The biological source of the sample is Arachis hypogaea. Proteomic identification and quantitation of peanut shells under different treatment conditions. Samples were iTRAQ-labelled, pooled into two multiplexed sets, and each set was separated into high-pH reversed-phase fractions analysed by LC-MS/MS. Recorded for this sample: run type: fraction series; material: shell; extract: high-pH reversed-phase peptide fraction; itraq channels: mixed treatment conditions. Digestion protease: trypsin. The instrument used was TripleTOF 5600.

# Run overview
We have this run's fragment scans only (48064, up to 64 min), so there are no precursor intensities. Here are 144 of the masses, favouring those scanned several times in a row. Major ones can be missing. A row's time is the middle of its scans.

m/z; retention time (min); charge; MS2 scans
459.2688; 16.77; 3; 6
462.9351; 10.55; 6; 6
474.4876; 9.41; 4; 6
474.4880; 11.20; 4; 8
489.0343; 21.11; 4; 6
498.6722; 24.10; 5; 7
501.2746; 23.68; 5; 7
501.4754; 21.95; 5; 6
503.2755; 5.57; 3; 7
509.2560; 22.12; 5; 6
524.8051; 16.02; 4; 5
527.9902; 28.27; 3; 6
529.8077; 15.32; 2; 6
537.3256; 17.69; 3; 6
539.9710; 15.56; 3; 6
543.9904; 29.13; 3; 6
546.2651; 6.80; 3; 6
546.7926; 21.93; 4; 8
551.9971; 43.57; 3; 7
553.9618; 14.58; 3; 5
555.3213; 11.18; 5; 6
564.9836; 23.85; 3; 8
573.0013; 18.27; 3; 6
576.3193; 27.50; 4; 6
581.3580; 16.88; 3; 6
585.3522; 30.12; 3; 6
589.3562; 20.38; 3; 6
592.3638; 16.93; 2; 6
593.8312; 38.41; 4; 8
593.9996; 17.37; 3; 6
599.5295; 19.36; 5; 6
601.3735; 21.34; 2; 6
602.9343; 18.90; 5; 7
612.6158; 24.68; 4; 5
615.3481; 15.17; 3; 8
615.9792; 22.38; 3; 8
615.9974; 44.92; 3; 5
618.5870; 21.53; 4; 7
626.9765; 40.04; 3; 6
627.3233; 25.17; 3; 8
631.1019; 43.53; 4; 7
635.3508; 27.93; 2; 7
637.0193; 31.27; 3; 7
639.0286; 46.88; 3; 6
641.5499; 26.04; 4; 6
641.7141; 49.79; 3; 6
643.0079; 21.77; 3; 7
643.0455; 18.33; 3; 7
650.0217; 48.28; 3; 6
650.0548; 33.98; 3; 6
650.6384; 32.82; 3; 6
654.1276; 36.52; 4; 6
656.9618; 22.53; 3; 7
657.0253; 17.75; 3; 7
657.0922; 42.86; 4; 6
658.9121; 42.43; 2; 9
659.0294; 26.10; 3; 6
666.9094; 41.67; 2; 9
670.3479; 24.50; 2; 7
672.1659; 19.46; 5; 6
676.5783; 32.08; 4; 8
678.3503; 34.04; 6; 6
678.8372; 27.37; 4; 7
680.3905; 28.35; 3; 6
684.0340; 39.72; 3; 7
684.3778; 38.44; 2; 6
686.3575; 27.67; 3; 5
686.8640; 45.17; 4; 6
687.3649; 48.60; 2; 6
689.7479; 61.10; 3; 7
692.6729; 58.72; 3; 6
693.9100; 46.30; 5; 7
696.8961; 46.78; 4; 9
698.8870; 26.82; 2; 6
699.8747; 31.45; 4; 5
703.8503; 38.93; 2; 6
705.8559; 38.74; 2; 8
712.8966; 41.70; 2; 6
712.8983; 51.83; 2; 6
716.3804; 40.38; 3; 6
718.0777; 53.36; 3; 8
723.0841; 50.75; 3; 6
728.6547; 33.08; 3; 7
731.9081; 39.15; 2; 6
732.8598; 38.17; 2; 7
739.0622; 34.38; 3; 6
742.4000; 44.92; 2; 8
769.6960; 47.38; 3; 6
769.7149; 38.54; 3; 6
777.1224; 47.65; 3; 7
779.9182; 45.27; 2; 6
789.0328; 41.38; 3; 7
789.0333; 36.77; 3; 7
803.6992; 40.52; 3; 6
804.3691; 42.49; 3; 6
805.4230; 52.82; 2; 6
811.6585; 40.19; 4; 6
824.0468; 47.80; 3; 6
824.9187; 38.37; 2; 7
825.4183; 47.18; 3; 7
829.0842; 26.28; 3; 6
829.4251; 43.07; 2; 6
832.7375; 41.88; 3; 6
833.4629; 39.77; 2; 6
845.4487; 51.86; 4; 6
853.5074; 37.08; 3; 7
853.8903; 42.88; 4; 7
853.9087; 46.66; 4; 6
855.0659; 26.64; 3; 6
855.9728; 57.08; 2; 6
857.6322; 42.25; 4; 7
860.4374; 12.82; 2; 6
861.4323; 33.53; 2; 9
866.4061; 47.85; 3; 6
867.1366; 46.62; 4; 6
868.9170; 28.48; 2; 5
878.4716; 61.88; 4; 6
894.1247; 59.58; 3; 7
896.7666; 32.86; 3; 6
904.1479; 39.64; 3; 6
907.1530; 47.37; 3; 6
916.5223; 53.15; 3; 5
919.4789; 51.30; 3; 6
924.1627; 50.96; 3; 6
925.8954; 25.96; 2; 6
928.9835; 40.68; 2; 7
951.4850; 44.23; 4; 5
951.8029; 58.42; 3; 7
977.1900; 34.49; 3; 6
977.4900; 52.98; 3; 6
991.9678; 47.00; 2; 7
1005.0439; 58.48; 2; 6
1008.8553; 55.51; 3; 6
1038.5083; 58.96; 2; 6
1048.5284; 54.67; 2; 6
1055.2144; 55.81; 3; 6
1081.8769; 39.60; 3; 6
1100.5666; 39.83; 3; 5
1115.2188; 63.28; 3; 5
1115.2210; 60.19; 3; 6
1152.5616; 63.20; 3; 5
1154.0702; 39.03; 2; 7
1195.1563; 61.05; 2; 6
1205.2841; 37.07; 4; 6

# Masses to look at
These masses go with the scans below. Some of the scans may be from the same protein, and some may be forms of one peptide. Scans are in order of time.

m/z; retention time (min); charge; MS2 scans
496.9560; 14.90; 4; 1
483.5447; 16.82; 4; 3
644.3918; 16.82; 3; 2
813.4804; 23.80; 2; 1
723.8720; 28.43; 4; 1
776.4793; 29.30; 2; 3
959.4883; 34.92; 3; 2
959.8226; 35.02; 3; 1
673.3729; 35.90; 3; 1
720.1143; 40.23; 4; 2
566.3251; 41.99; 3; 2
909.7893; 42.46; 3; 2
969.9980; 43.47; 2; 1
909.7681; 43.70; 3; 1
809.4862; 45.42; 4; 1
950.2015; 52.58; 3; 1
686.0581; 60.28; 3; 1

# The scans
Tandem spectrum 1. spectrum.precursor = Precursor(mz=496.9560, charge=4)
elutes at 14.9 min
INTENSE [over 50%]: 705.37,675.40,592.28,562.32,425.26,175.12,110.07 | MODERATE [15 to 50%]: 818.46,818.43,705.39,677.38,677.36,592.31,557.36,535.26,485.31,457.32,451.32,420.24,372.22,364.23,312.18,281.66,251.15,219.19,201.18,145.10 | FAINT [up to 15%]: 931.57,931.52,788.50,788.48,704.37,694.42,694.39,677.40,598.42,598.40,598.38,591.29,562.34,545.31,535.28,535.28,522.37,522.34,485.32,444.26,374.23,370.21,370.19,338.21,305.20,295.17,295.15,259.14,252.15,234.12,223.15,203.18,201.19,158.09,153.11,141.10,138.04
Fragment annotation: no assignments
Candidate sequences: no confident match

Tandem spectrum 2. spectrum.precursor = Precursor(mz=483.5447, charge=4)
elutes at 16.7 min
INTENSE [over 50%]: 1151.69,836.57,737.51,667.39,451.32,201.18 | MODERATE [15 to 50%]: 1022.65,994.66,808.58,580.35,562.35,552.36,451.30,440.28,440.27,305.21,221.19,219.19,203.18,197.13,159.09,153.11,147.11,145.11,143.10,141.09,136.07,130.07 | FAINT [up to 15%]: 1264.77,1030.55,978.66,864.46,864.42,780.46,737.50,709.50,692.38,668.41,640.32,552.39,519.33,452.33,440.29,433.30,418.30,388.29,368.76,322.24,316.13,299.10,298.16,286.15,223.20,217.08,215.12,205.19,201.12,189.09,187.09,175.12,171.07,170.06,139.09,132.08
Fragment annotation: 451.32 = y1 +K(itraq8) | 580.35 = y2 +E | 667.39 = y3 +S | 780.46 = y4 +I | 737.51 = b1 +(itraq8)-K(itraq8) | 836.57 = b2 +V | 1022.65 = b3 +W | 1151.69 = b4 +E | 1264.77 = b5 +I | 433.30 = y1-H2O | 562.35 = y2-H2O | 709.50 = a1 | 808.58 = a2 | 994.66 = a3 | 217.08 = internal SE | 286.15 = internal VW | 316.13 = internal WE | 159.09 = imm. W | 305.21 = cleaved tag
Candidate sequences:
* (itraq8)-K(itraq8)VWEISEK(itraq8) [99%]
From: NADPH-protochlorophyllide oxidoreductase (Ahy_A03g014818, A0A445DYV9)

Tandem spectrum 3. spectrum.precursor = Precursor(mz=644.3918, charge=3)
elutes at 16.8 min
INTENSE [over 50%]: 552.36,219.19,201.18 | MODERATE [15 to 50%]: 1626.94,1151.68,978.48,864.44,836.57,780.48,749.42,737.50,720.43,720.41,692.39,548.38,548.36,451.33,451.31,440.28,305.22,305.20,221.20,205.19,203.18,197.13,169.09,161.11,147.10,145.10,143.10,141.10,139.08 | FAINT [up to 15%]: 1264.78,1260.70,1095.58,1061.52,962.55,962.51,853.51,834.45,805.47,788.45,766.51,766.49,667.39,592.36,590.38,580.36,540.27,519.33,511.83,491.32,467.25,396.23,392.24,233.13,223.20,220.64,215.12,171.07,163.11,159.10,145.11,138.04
The same neutral mass as scan 2, at another charge and at about the same time. Recurring here: scan 2's b1, b2, b4, b5, y1, y2, y3 and y4.
Fragment annotation: 451.31 = y1 +K(itraq8) | 580.36 = y2 +E | 667.39 = y3 +S | 780.48 = y4 +I | 1095.58 = y6 +WE | 737.50 = b1 +(itraq8)-K(itraq8) | 836.57 = b2 +V | 511.83 = b3++ +W | 1151.68 = b4 +E | 1264.78 = b5 +I
Candidate sequences:
* (itraq8)-K(itraq8)VWEISEK(itraq8) [99%]
From: NADPH-protochlorophyllide oxidoreductase (Ahy_A03g014818, A0A445DYV9)

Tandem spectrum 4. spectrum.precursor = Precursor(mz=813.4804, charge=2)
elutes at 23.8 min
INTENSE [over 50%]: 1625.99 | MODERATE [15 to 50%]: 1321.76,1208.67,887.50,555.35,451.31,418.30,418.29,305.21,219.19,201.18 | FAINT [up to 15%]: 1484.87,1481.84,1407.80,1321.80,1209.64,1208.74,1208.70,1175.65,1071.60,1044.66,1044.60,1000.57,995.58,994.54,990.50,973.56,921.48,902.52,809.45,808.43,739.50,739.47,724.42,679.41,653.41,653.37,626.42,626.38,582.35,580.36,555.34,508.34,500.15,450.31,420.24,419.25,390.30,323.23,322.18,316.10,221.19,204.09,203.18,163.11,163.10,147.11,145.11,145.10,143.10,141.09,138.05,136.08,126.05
Fragment annotation: 451.31 = y1 +K(itraq8) | 582.35 = y2 +M | 724.42 = y4 +AA | 1000.57 = y6 +IY | 1071.60 = y7 +A | 1208.67 = y8 +H | 418.29 = b1 +(itraq8)-I | 555.35 = b2 +H | 626.38 = b3 +A | 739.47 = b4 +I | 902.52 = b5 +Y | 973.56 = b6 +A | 1044.60 = b7 +A | 1175.65 = b8 +M | 390.30 = a1 | 322.18 = internal HAI | 136.08 = imm. Y | 305.21 = cleaved tag
Candidate sequences:
* (itraq8)-IHAIYAAMK(itraq8) [99%]
From: Carbamoyl phosphate synthase arginine-specific large chain, chloroplastic (Ahy_A08g039279, A0A445BW99)

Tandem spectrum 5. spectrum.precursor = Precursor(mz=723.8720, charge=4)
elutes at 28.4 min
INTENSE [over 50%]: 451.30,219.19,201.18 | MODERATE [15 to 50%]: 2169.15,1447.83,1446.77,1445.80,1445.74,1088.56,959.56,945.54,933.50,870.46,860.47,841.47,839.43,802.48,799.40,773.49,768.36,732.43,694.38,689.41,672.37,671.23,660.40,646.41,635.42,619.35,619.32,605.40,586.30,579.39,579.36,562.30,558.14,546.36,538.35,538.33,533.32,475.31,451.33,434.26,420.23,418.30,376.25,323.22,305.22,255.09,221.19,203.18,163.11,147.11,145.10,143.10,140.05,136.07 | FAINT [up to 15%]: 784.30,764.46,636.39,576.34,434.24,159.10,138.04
Fragment annotation: 841.47 = y5 | 475.31 = b2 +(itraq8)-GL | 546.36 = b3 +A | 660.40 = b5 +GG | 773.49 = b6 +L | 1446.77 = b13
Candidate sequences:
* (itraq8)-GLAGGLNGLNTSSM(ox)IDGGDFDGAK(itraq8) as its M+1 isotope [45%]
* (itraq8)-GLAGGLN(deam)GLNTSSM(ox)IDGGDFDGAK(itraq8) [5%]
* something else [50%]
From: NADPH-protochlorophyllide oxidoreductase (Ahy_A03g014818, A0A445DYV9), if the peptide is right

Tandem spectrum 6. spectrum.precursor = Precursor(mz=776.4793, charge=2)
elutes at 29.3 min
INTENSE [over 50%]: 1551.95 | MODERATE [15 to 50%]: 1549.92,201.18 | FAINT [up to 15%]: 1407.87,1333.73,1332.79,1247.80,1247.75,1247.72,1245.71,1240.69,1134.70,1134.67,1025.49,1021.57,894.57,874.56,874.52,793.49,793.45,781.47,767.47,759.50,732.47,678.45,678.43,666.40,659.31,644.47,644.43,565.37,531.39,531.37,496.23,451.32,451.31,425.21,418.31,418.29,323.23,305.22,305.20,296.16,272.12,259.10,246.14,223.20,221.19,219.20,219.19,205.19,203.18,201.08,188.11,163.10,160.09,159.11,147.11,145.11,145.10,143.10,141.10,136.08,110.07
Fragment annotation: 451.32 = y1 +K(itraq8) | 565.37 = y2 +N | 678.45 = y3 +L | 793.49 = y4 +D | 1021.57 = y6 +LD | 1134.67 = y7 +L | 418.29 = b1 +(itraq8)-L | 531.37 = b2 +L | 644.47 = b3 +L | 759.50 = b4 +D | 874.52 = b5 +D | 767.47 = prec-H2O++
Candidate sequences:
* (itraq8)-LLLDDLNK(itraq8) [95%]
From: NADPH-protochlorophyllide oxidoreductase (Ahy_A03g014818, A0A445DYV9)

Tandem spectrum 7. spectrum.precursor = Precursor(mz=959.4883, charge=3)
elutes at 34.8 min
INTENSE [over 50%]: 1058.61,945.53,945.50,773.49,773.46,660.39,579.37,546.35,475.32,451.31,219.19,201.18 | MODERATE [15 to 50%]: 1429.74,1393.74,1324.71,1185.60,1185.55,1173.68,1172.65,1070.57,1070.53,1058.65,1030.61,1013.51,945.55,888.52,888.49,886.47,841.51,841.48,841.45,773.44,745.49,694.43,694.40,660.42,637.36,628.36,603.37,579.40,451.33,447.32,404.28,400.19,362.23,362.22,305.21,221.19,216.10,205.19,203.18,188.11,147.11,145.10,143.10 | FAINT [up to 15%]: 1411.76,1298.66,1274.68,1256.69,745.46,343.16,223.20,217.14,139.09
Fragment annotation: 451.31 = y1 +K(itraq8) | 579.37 = y3 +GA | 694.40 = y4 +D | 841.48 = y5 +F | 1013.51 = y7 +GD | 1070.53 = y8 +G | 1185.55 = y9 +D | 1298.66 = y10 +I | 362.23 = b1 +(itraq8)-G | 475.32 = b2 +L | 546.35 = b3 +A | 603.37 = b4 +G | 660.39 = b5 +G | 773.49 = b6 +L | 888.52 = b7 +N(deam) | 945.53 = b8 +G | 1058.61 = b9 +L | 1172.65 = b10 +N | 1256.69 = b11-NH3 | 1429.74 = b13-H2O | 447.32 = a2 | 1030.61 = a9 | 216.10 = internal NT | 305.21 = cleaved tag
Candidate sequences:
* (itraq8)-GLAGGLN(deam)GLNTSSMIDGGDFDGAK(itraq8) [99%]
From: NADPH-protochlorophyllide oxidoreductase (Ahy_A03g014818, A0A445DYV9)

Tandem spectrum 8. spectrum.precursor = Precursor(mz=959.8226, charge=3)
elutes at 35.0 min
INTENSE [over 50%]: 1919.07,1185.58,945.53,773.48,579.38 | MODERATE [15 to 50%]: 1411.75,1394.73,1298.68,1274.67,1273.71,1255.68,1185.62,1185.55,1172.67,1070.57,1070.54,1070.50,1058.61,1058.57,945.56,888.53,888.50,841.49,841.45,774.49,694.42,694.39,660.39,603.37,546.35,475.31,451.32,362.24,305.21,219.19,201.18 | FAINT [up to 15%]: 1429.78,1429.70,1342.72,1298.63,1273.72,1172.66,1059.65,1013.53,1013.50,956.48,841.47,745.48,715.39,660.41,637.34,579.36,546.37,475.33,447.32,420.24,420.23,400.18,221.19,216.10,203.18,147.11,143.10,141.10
Fragment annotation: 451.32 = y1 +K(itraq8) | 579.38 = y3 +GA | 694.42 = y4 +D | 841.47 = y5 +F | 956.48 = y6 +D | 1013.53 = y7 +G | 1070.54 = y8 +G | 1185.58 = y9 +D | 1298.63 = y10 +I | 1429.70 = y11 +M | 362.24 = b1 +(itraq8)-G | 475.31 = b2 +L | 546.35 = b3 +A | 603.37 = b4 +G | 660.39 = b5 +G | 773.48 = b6 +L | 888.50 = b7 +N(deam) | 945.53 = b8 +G | 1058.61 = b9 +L | 1172.66 = b10 +N | 1273.71 = b11 +T | 1255.68 = b11-H2O | 1342.72 = b12-H2O | 1429.78 = b13-H2O | 447.32 = a2 | 745.48 = a6 | 216.10 = internal NT | 305.21 = cleaved tag
Candidate sequences:
* (itraq8)-GLAGGLN(deam)GLNTSSMIDGGDFDGAK(itraq8) as its M+1 isotope [90%]
From: NADPH-protochlorophyllide oxidoreductase (Ahy_A03g014818, A0A445DYV9)

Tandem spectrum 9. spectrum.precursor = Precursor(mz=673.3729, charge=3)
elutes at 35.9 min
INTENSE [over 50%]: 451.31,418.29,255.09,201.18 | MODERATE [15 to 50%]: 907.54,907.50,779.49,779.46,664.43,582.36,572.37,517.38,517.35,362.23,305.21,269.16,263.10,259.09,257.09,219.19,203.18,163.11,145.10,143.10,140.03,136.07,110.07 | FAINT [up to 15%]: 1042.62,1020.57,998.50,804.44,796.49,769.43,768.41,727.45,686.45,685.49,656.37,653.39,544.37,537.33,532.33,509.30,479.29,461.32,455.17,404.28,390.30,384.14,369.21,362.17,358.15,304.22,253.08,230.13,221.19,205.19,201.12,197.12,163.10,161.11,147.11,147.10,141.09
Fragment annotation: 451.31 = y1 +K(itraq8) | 582.36 = y2 +M | 653.39 = y3 +A | 768.41 = y4 +D | 998.50 = y6 +TE | 418.29 = b1 +(itraq8)-I | 517.35 = b2 +V | 664.43 = b3 +F | 779.46 = b4 +D | 907.50 = b5 +Q | 390.30 = a1 | 305.21 = cleaved tag
Candidate sequences:
* (itraq8)-IVFDQLTEDAMK(itraq8) [99%]
From: OCRE domain-containing protein (Ahy_B10g101263, A0A444WZ41)

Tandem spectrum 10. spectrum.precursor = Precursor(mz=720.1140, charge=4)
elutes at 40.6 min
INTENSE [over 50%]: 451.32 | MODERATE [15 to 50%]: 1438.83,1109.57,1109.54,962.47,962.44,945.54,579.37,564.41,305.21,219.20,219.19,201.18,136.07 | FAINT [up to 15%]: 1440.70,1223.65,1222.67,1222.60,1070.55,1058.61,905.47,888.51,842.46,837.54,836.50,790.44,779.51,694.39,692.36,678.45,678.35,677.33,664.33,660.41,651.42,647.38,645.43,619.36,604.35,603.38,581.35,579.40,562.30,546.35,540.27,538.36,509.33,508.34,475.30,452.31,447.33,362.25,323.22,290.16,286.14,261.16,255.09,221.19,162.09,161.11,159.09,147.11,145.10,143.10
Compared with scan 7, this peptide measures about 0.98 Da heavier. Recurring here: scan 7's b4, b7, b8, b9, y1, y3, y4 and y8.
Fragment annotation: 451.32 = y1 +K(itraq8) | 579.37 = y3 +GA | 694.39 = y4 +D | 1070.55 = y8 | 1109.54 = y19++ | 546.35 = b3 +(itraq8)-GLA | 603.38 = b4 +G | 660.41 = b5 +G | 888.51 = b7 +LN(deam) | 945.54 = b8 +G | 1058.61 = b9 +L | 447.33 = a2 | 305.21 = cleaved tag
Candidate sequences:
* (itraq8)-GLAGGLN(deam)GLN(deam)TSSMIDGGDFDGAK(itraq8) [55%]
* (itraq8)-GLAGGLN(deam)GLNTSSMIDGGDFDGAK(itraq8) as its M+1 isotope [35%]
From: NADPH-protochlorophyllide oxidoreductase (Ahy_A03g014818, A0A445DYV9)

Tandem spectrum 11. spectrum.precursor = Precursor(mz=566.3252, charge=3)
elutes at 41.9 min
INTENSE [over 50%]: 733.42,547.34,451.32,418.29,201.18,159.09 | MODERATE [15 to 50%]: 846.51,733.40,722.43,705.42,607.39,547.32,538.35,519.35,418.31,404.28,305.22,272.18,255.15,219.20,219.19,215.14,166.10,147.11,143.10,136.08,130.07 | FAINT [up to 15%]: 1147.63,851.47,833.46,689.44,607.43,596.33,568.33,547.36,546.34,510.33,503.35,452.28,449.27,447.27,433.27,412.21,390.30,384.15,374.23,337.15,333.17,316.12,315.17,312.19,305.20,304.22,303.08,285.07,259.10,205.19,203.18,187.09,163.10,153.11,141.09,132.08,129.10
Fragment annotation: 451.32 = y1 +K(itraq8) | 722.43 = y4 +DGV | 851.47 = y5 +E | 418.29 = b1 +(itraq8)-L | 547.34 = b2 +E | 733.42 = b3 +W | 846.51 = b4 +L | 833.46 = y5-H2O | 390.30 = a1 | 519.35 = a2 | 705.42 = a3 | 159.09 = imm. W
Candidate sequences:
* (itraq8)-LEWLEDGVK(itraq8) [98%]
From: TauD/TfdA-like domain-containing protein (Ahy_B08g094427, A0A444Y8W7)

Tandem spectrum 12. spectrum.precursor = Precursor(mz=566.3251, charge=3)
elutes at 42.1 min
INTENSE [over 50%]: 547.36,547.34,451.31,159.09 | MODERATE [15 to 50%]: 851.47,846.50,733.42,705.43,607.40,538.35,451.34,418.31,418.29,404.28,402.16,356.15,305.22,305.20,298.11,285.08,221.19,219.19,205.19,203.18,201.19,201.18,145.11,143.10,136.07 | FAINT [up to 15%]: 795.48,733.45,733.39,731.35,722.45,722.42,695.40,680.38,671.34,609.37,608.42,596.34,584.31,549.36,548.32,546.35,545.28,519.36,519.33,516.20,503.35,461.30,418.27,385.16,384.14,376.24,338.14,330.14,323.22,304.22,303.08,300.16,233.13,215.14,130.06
Same precursor as scan 11 and at about the same time. The peaks in common include that scan's b1, b2, b3, b4, y1, y4 and y5.
Fragment annotation: 451.31 = y1 +K(itraq8) | 607.40 = y3 +GV | 722.42 = y4 +D | 851.47 = y5 +E | 418.29 = b1 +(itraq8)-L | 547.34 = b2 +E | 733.42 = b3 +W | 846.50 = b4 +L | 705.43 = a3 | 159.09 = imm. W
Candidate sequences:
* (itraq8)-LEWLEDGVK(itraq8) [99%]
From: TauD/TfdA-like domain-containing protein (Ahy_B08g094427, A0A444Y8W7)

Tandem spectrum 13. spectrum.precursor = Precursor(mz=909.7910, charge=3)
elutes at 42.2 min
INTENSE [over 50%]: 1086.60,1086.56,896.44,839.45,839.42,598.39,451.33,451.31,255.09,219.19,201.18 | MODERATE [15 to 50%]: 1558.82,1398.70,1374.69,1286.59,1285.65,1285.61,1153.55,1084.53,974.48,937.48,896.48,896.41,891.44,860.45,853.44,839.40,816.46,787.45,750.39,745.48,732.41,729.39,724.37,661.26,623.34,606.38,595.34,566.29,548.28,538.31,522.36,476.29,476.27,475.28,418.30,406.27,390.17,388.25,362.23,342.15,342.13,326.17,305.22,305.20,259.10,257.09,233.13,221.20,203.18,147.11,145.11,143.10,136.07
Fragment annotation: 598.39 = y2 +FK(itraq8) | 1086.56 = y6 | 362.23 = b1 +(itraq8)-G | 476.27 = b2 +N | 623.34 = b3 +F | 839.42 = b5 +TD | 896.44 = b6 +G | 1285.61 = b9 +PYE | 1398.70 = b10 +I | 595.34 = a3 | 342.13 = internal PED | 390.17 = internal PYE | 136.07 = imm. Y
Candidate sequences:
* (itraq8)-GNFTDGPYEIQNPEDFFK(itraq8) as its M+1 isotope [95%]
From: Lysosomal beta A mannosidase (Ahy_B06g081053, A0A444YK12)

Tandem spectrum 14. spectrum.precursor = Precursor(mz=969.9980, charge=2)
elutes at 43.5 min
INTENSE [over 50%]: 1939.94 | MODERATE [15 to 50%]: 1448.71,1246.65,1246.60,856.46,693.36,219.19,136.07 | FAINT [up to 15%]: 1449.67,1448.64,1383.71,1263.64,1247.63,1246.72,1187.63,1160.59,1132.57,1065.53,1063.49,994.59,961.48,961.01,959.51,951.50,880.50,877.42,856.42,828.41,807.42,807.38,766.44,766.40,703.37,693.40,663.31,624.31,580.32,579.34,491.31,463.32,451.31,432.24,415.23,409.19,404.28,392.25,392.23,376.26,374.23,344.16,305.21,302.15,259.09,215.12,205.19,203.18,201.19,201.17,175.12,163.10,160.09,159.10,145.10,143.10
Fragment annotation: 175.12 = y1 +R | 579.34 = y5 | 807.42 = y7 +NN | 1448.71 = y12 | 392.25 = b1 +(itraq8)-S | 491.31 = b2 +V | 693.36 = b4 +SD | 856.42 = b5 +Y | 1132.57 = b7 +LY | 1246.60 = b8 +N | 302.15 = y3-NH3 | 415.23 = y4-NH3 | 1065.53 = y9-H2O | 951.50 = b6-H2O | 463.32 = a2 | 961.01 = prec-H2O++ | 961.48 = prec-NH3++ | 136.07 = imm. Y
Candidate sequences:
* (itraq8)-SVSDYLYNNFLSGR [99%]
From: chitinase (Ahy_A09g041694, A0A445BDJ4)

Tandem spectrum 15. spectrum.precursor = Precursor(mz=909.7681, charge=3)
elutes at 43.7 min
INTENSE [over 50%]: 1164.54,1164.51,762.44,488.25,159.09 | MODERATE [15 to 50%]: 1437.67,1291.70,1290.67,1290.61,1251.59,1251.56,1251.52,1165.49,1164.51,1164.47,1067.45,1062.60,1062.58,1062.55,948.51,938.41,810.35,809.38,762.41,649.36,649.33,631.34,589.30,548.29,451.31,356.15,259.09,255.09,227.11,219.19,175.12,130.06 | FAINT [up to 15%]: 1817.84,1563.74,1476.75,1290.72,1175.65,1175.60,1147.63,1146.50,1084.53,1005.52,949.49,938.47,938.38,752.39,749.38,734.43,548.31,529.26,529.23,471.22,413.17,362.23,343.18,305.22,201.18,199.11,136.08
Fragment annotation: 175.12 = y1 +R | 488.25 = y4 +PSE | 589.30 = y5 +T | 809.38 = y7 +GY | 938.41 = y8 +E | 1067.45 = y9 +E | 1164.51 = y10 +P | 1251.56 = y11 +S | 362.23 = b1 +(itraq8)-G | 649.36 = b4 +GET | 762.44 = b5 +I | 948.51 = b6 +W | 1005.52 = b7 +G | 1062.55 = b8 +G | 1175.65 = b9 +L | 1290.67 = b10 +D | 1476.75 = b11 +W | 471.22 = y4-NH3 | 1146.50 = y10-H2O | 631.34 = b4-H2O | 199.11 = internal TP | 259.09 = internal EE | 356.15 = internal PEE | 413.17 = internal PEEG | 136.08 = imm. Y | 159.09 = imm. W | 305.22 = cleaved tag
Candidate sequences:
* (itraq8)-GGETIWGGLDWSPEEGYTPSER [99%]
From: phospholipid:diacylglycerol acyltransferase (Ahy_B09g095821, A0A444XGI9)

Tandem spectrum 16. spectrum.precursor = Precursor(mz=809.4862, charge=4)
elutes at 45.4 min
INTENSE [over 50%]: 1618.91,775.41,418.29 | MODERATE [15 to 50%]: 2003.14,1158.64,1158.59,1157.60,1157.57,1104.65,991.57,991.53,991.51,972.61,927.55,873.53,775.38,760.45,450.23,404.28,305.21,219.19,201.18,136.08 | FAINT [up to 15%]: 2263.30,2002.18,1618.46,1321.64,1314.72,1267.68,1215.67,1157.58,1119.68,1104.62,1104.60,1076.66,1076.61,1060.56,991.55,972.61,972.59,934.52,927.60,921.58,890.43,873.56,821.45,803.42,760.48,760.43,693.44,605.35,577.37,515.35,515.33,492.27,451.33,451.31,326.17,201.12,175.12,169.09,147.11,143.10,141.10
Fragment annotation: 693.44 = y3 +LEK(itraq8) | 927.55 = y5 +PH | 2003.14 = y12 | 2263.30 = y14 +FL | 418.29 = b1 +(itraq8)-L | 515.35 = b2 +P | 760.45 = b5 +TSG | 873.53 = b6 +I | 972.61 = b7 +V | 1119.68 = b8 +F
Candidate sequences:
* (itraq8)-LPTSGIVFLSLNDLTK(itraq8)PHLEK(itraq8) [45%]
* (itraq8)-LPTSGIVFISLNDLTK(itraq8)PHLEK(itraq8) [45%]
From: Carbamoyl phosphate synthase arginine-specific large chain, chloroplastic (Ahy_A08g039279, A0A445BW99)

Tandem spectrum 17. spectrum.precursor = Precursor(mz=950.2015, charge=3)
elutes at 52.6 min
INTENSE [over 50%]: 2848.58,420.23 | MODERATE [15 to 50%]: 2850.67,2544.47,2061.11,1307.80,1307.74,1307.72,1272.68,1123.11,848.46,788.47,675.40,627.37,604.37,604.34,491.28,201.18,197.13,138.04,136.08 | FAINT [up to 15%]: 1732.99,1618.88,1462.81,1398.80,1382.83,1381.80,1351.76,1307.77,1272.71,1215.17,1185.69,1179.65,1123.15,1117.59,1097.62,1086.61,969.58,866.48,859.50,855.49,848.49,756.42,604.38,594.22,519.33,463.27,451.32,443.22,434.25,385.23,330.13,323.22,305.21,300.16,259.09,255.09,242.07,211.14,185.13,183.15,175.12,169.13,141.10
Fragment annotation: 175.12 = y1 +R | 848.46 = y8 | 1398.80 = y13 | 1618.88 = y15 +GY | 866.48 = y16++ +I | 2061.11 = y19 +AEE | 1123.11 = y21++ +AI | 1179.65 = y22++ +L | 1215.17 = y23++ +A | 420.23 = b1 +(itraq8)-D | 491.28 = b2 +A | 604.37 = b3 +L | 675.40 = b4 +A | 788.47 = b5 +I | 859.50 = b6 +A | 1117.59 = b8 +EE | 1086.61 = y10-NH3 | 1185.69 = y11-NH3 | 1381.80 = y13-NH3 | 463.27 = a2 | 2848.58 = prec | 136.08 = imm. Y
Candidate sequences:
* (itraq8)-DALAIAEEIGYPVVVRPSYVLGGR [90%]
From: Carbamoyl phosphate synthase arginine-specific large chain, chloroplastic (Ahy_A08g039279, A0A445BW99)

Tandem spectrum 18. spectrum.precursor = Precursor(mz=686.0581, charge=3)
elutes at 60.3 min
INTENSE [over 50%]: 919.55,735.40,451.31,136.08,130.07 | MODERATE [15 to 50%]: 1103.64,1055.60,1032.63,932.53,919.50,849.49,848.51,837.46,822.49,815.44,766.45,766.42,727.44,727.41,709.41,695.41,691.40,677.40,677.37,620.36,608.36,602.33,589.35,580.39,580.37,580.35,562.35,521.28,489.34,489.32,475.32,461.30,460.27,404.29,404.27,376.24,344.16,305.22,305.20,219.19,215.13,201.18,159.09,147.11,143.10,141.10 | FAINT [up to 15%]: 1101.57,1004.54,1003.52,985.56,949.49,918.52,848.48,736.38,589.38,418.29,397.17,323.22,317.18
Fragment annotation: 451.31 = y1 +K(itraq8) | 580.35 = y2 +E | 709.41 = y3 +E | 822.49 = y4 +L | 376.24 = b1 +(itraq8)-A | 489.34 = b2 +L | 620.36 = b3 +M | 735.40 = b4 +D | 848.48 = b5 +L | 1032.63 = b7 +AL | 1103.64 = b8 +A | 562.35 = y2-H2O | 691.40 = y3-H2O
Candidate sequences:
* (itraq8)-ALMDLALAMLEEK(itraq8) [99%]
From: SWIM-type domain-containing protein (Ahy_A07g036932, A0A445CHF4)

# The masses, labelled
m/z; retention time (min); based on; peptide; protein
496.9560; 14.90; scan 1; unlabelled; -
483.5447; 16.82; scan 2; (itraq8)-K(itraq8)VWEISEK(itraq8); NADPH-protochlorophyllide oxidoreductase (A0A445DYV9)
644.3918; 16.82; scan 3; (itraq8)-K(itraq8)VWEISEK(itraq8); NADPH-protochlorophyllide oxidoreductase (A0A445DYV9)
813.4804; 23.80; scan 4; (itraq8)-IHAIYAAMK(itraq8); Carbamoyl phosphate synthase arginine-specific large chain, chloroplastic (A0A445BW99)
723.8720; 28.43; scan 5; (itraq8)-GLAGGLNGLNTSSM(ox)IDGGDFDGAK(itraq8) as its M+1 isotope (only a guess); NADPH-protochlorophyllide oxidoreductase (A0A445DYV9), if the peptide is right
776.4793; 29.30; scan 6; (itraq8)-LLLDDLNK(itraq8); NADPH-protochlorophyllide oxidoreductase (A0A445DYV9)
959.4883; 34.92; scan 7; (itraq8)-GLAGGLN(deam)GLNTSSMIDGGDFDGAK(itraq8); NADPH-protochlorophyllide oxidoreductase (A0A445DYV9)
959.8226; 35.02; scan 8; (itraq8)-GLAGGLN(deam)GLNTSSMIDGGDFDGAK(itraq8) as its M+1 isotope; NADPH-protochlorophyllide oxidoreductase (A0A445DYV9)
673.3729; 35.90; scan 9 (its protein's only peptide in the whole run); (itraq8)-IVFDQLTEDAMK(itraq8); OCRE domain-containing protein (A0A444WZ41) (rests on one peptide)
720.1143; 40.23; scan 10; (itraq8)-GLAGGLN(deam)GLN(deam)TSSMIDGGDFDGAK(itraq8) (uncertain); NADPH-protochlorophyllide oxidoreductase (A0A445DYV9)
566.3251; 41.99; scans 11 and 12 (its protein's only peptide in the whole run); (itraq8)-LEWLEDGVK(itraq8); TauD/TfdA-like domain-containing protein (A0A444Y8W7) (rests on one peptide)
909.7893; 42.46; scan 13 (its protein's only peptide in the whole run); (itraq8)-GNFTDGPYEIQNPEDFFK(itraq8) as its M+1 isotope; Lysosomal beta A mannosidase (A0A444YK12) (rests on one peptide)
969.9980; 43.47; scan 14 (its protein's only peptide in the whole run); (itraq8)-SVSDYLYNNFLSGR; chitinase (A0A445BDJ4) (rests on one peptide)
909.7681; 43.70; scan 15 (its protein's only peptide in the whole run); (itraq8)-GGETIWGGLDWSPEEGYTPSER; phospholipid:diacylglycerol acyltransferase (A0A444XGI9) (rests on one peptide)
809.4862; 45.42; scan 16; (itraq8)-LPTSGIVFLSLNDLTK(itraq8)PHLEK(itraq8) (I or L uncertain); Carbamoyl phosphate synthase arginine-specific large chain, chloroplastic (A0A445BW99)
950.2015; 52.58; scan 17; (itraq8)-DALAIAEEIGYPVVVRPSYVLGGR; Carbamoyl phosphate synthase arginine-specific large chain, chloroplastic (A0A445BW99)
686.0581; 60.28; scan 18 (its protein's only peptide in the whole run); (itraq8)-ALMDLALAMLEEK(itraq8); SWIM-type domain-containing protein (A0A445CHF4) (rests on one peptide)

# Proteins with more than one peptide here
- Scans 2, 3, 6, 7, 8 and 10: 3 peptides of NADPH-protochlorophyllide oxidoreductase (Ahy_A03g014818, A0A445DYV9). These scans cover residues 206-213, 257-280 and 395-402 of its 407 residues. Scan 5 may belong here too.
- Scans 4, 16 and 17: 3 peptides of Carbamoyl phosphate synthase arginine-specific large chain, chloroplastic (Ahy_A08g039279, A0A445BW99). These scans cover residues 525-533, 801-824 and 1042-1062 of its 1179 residues.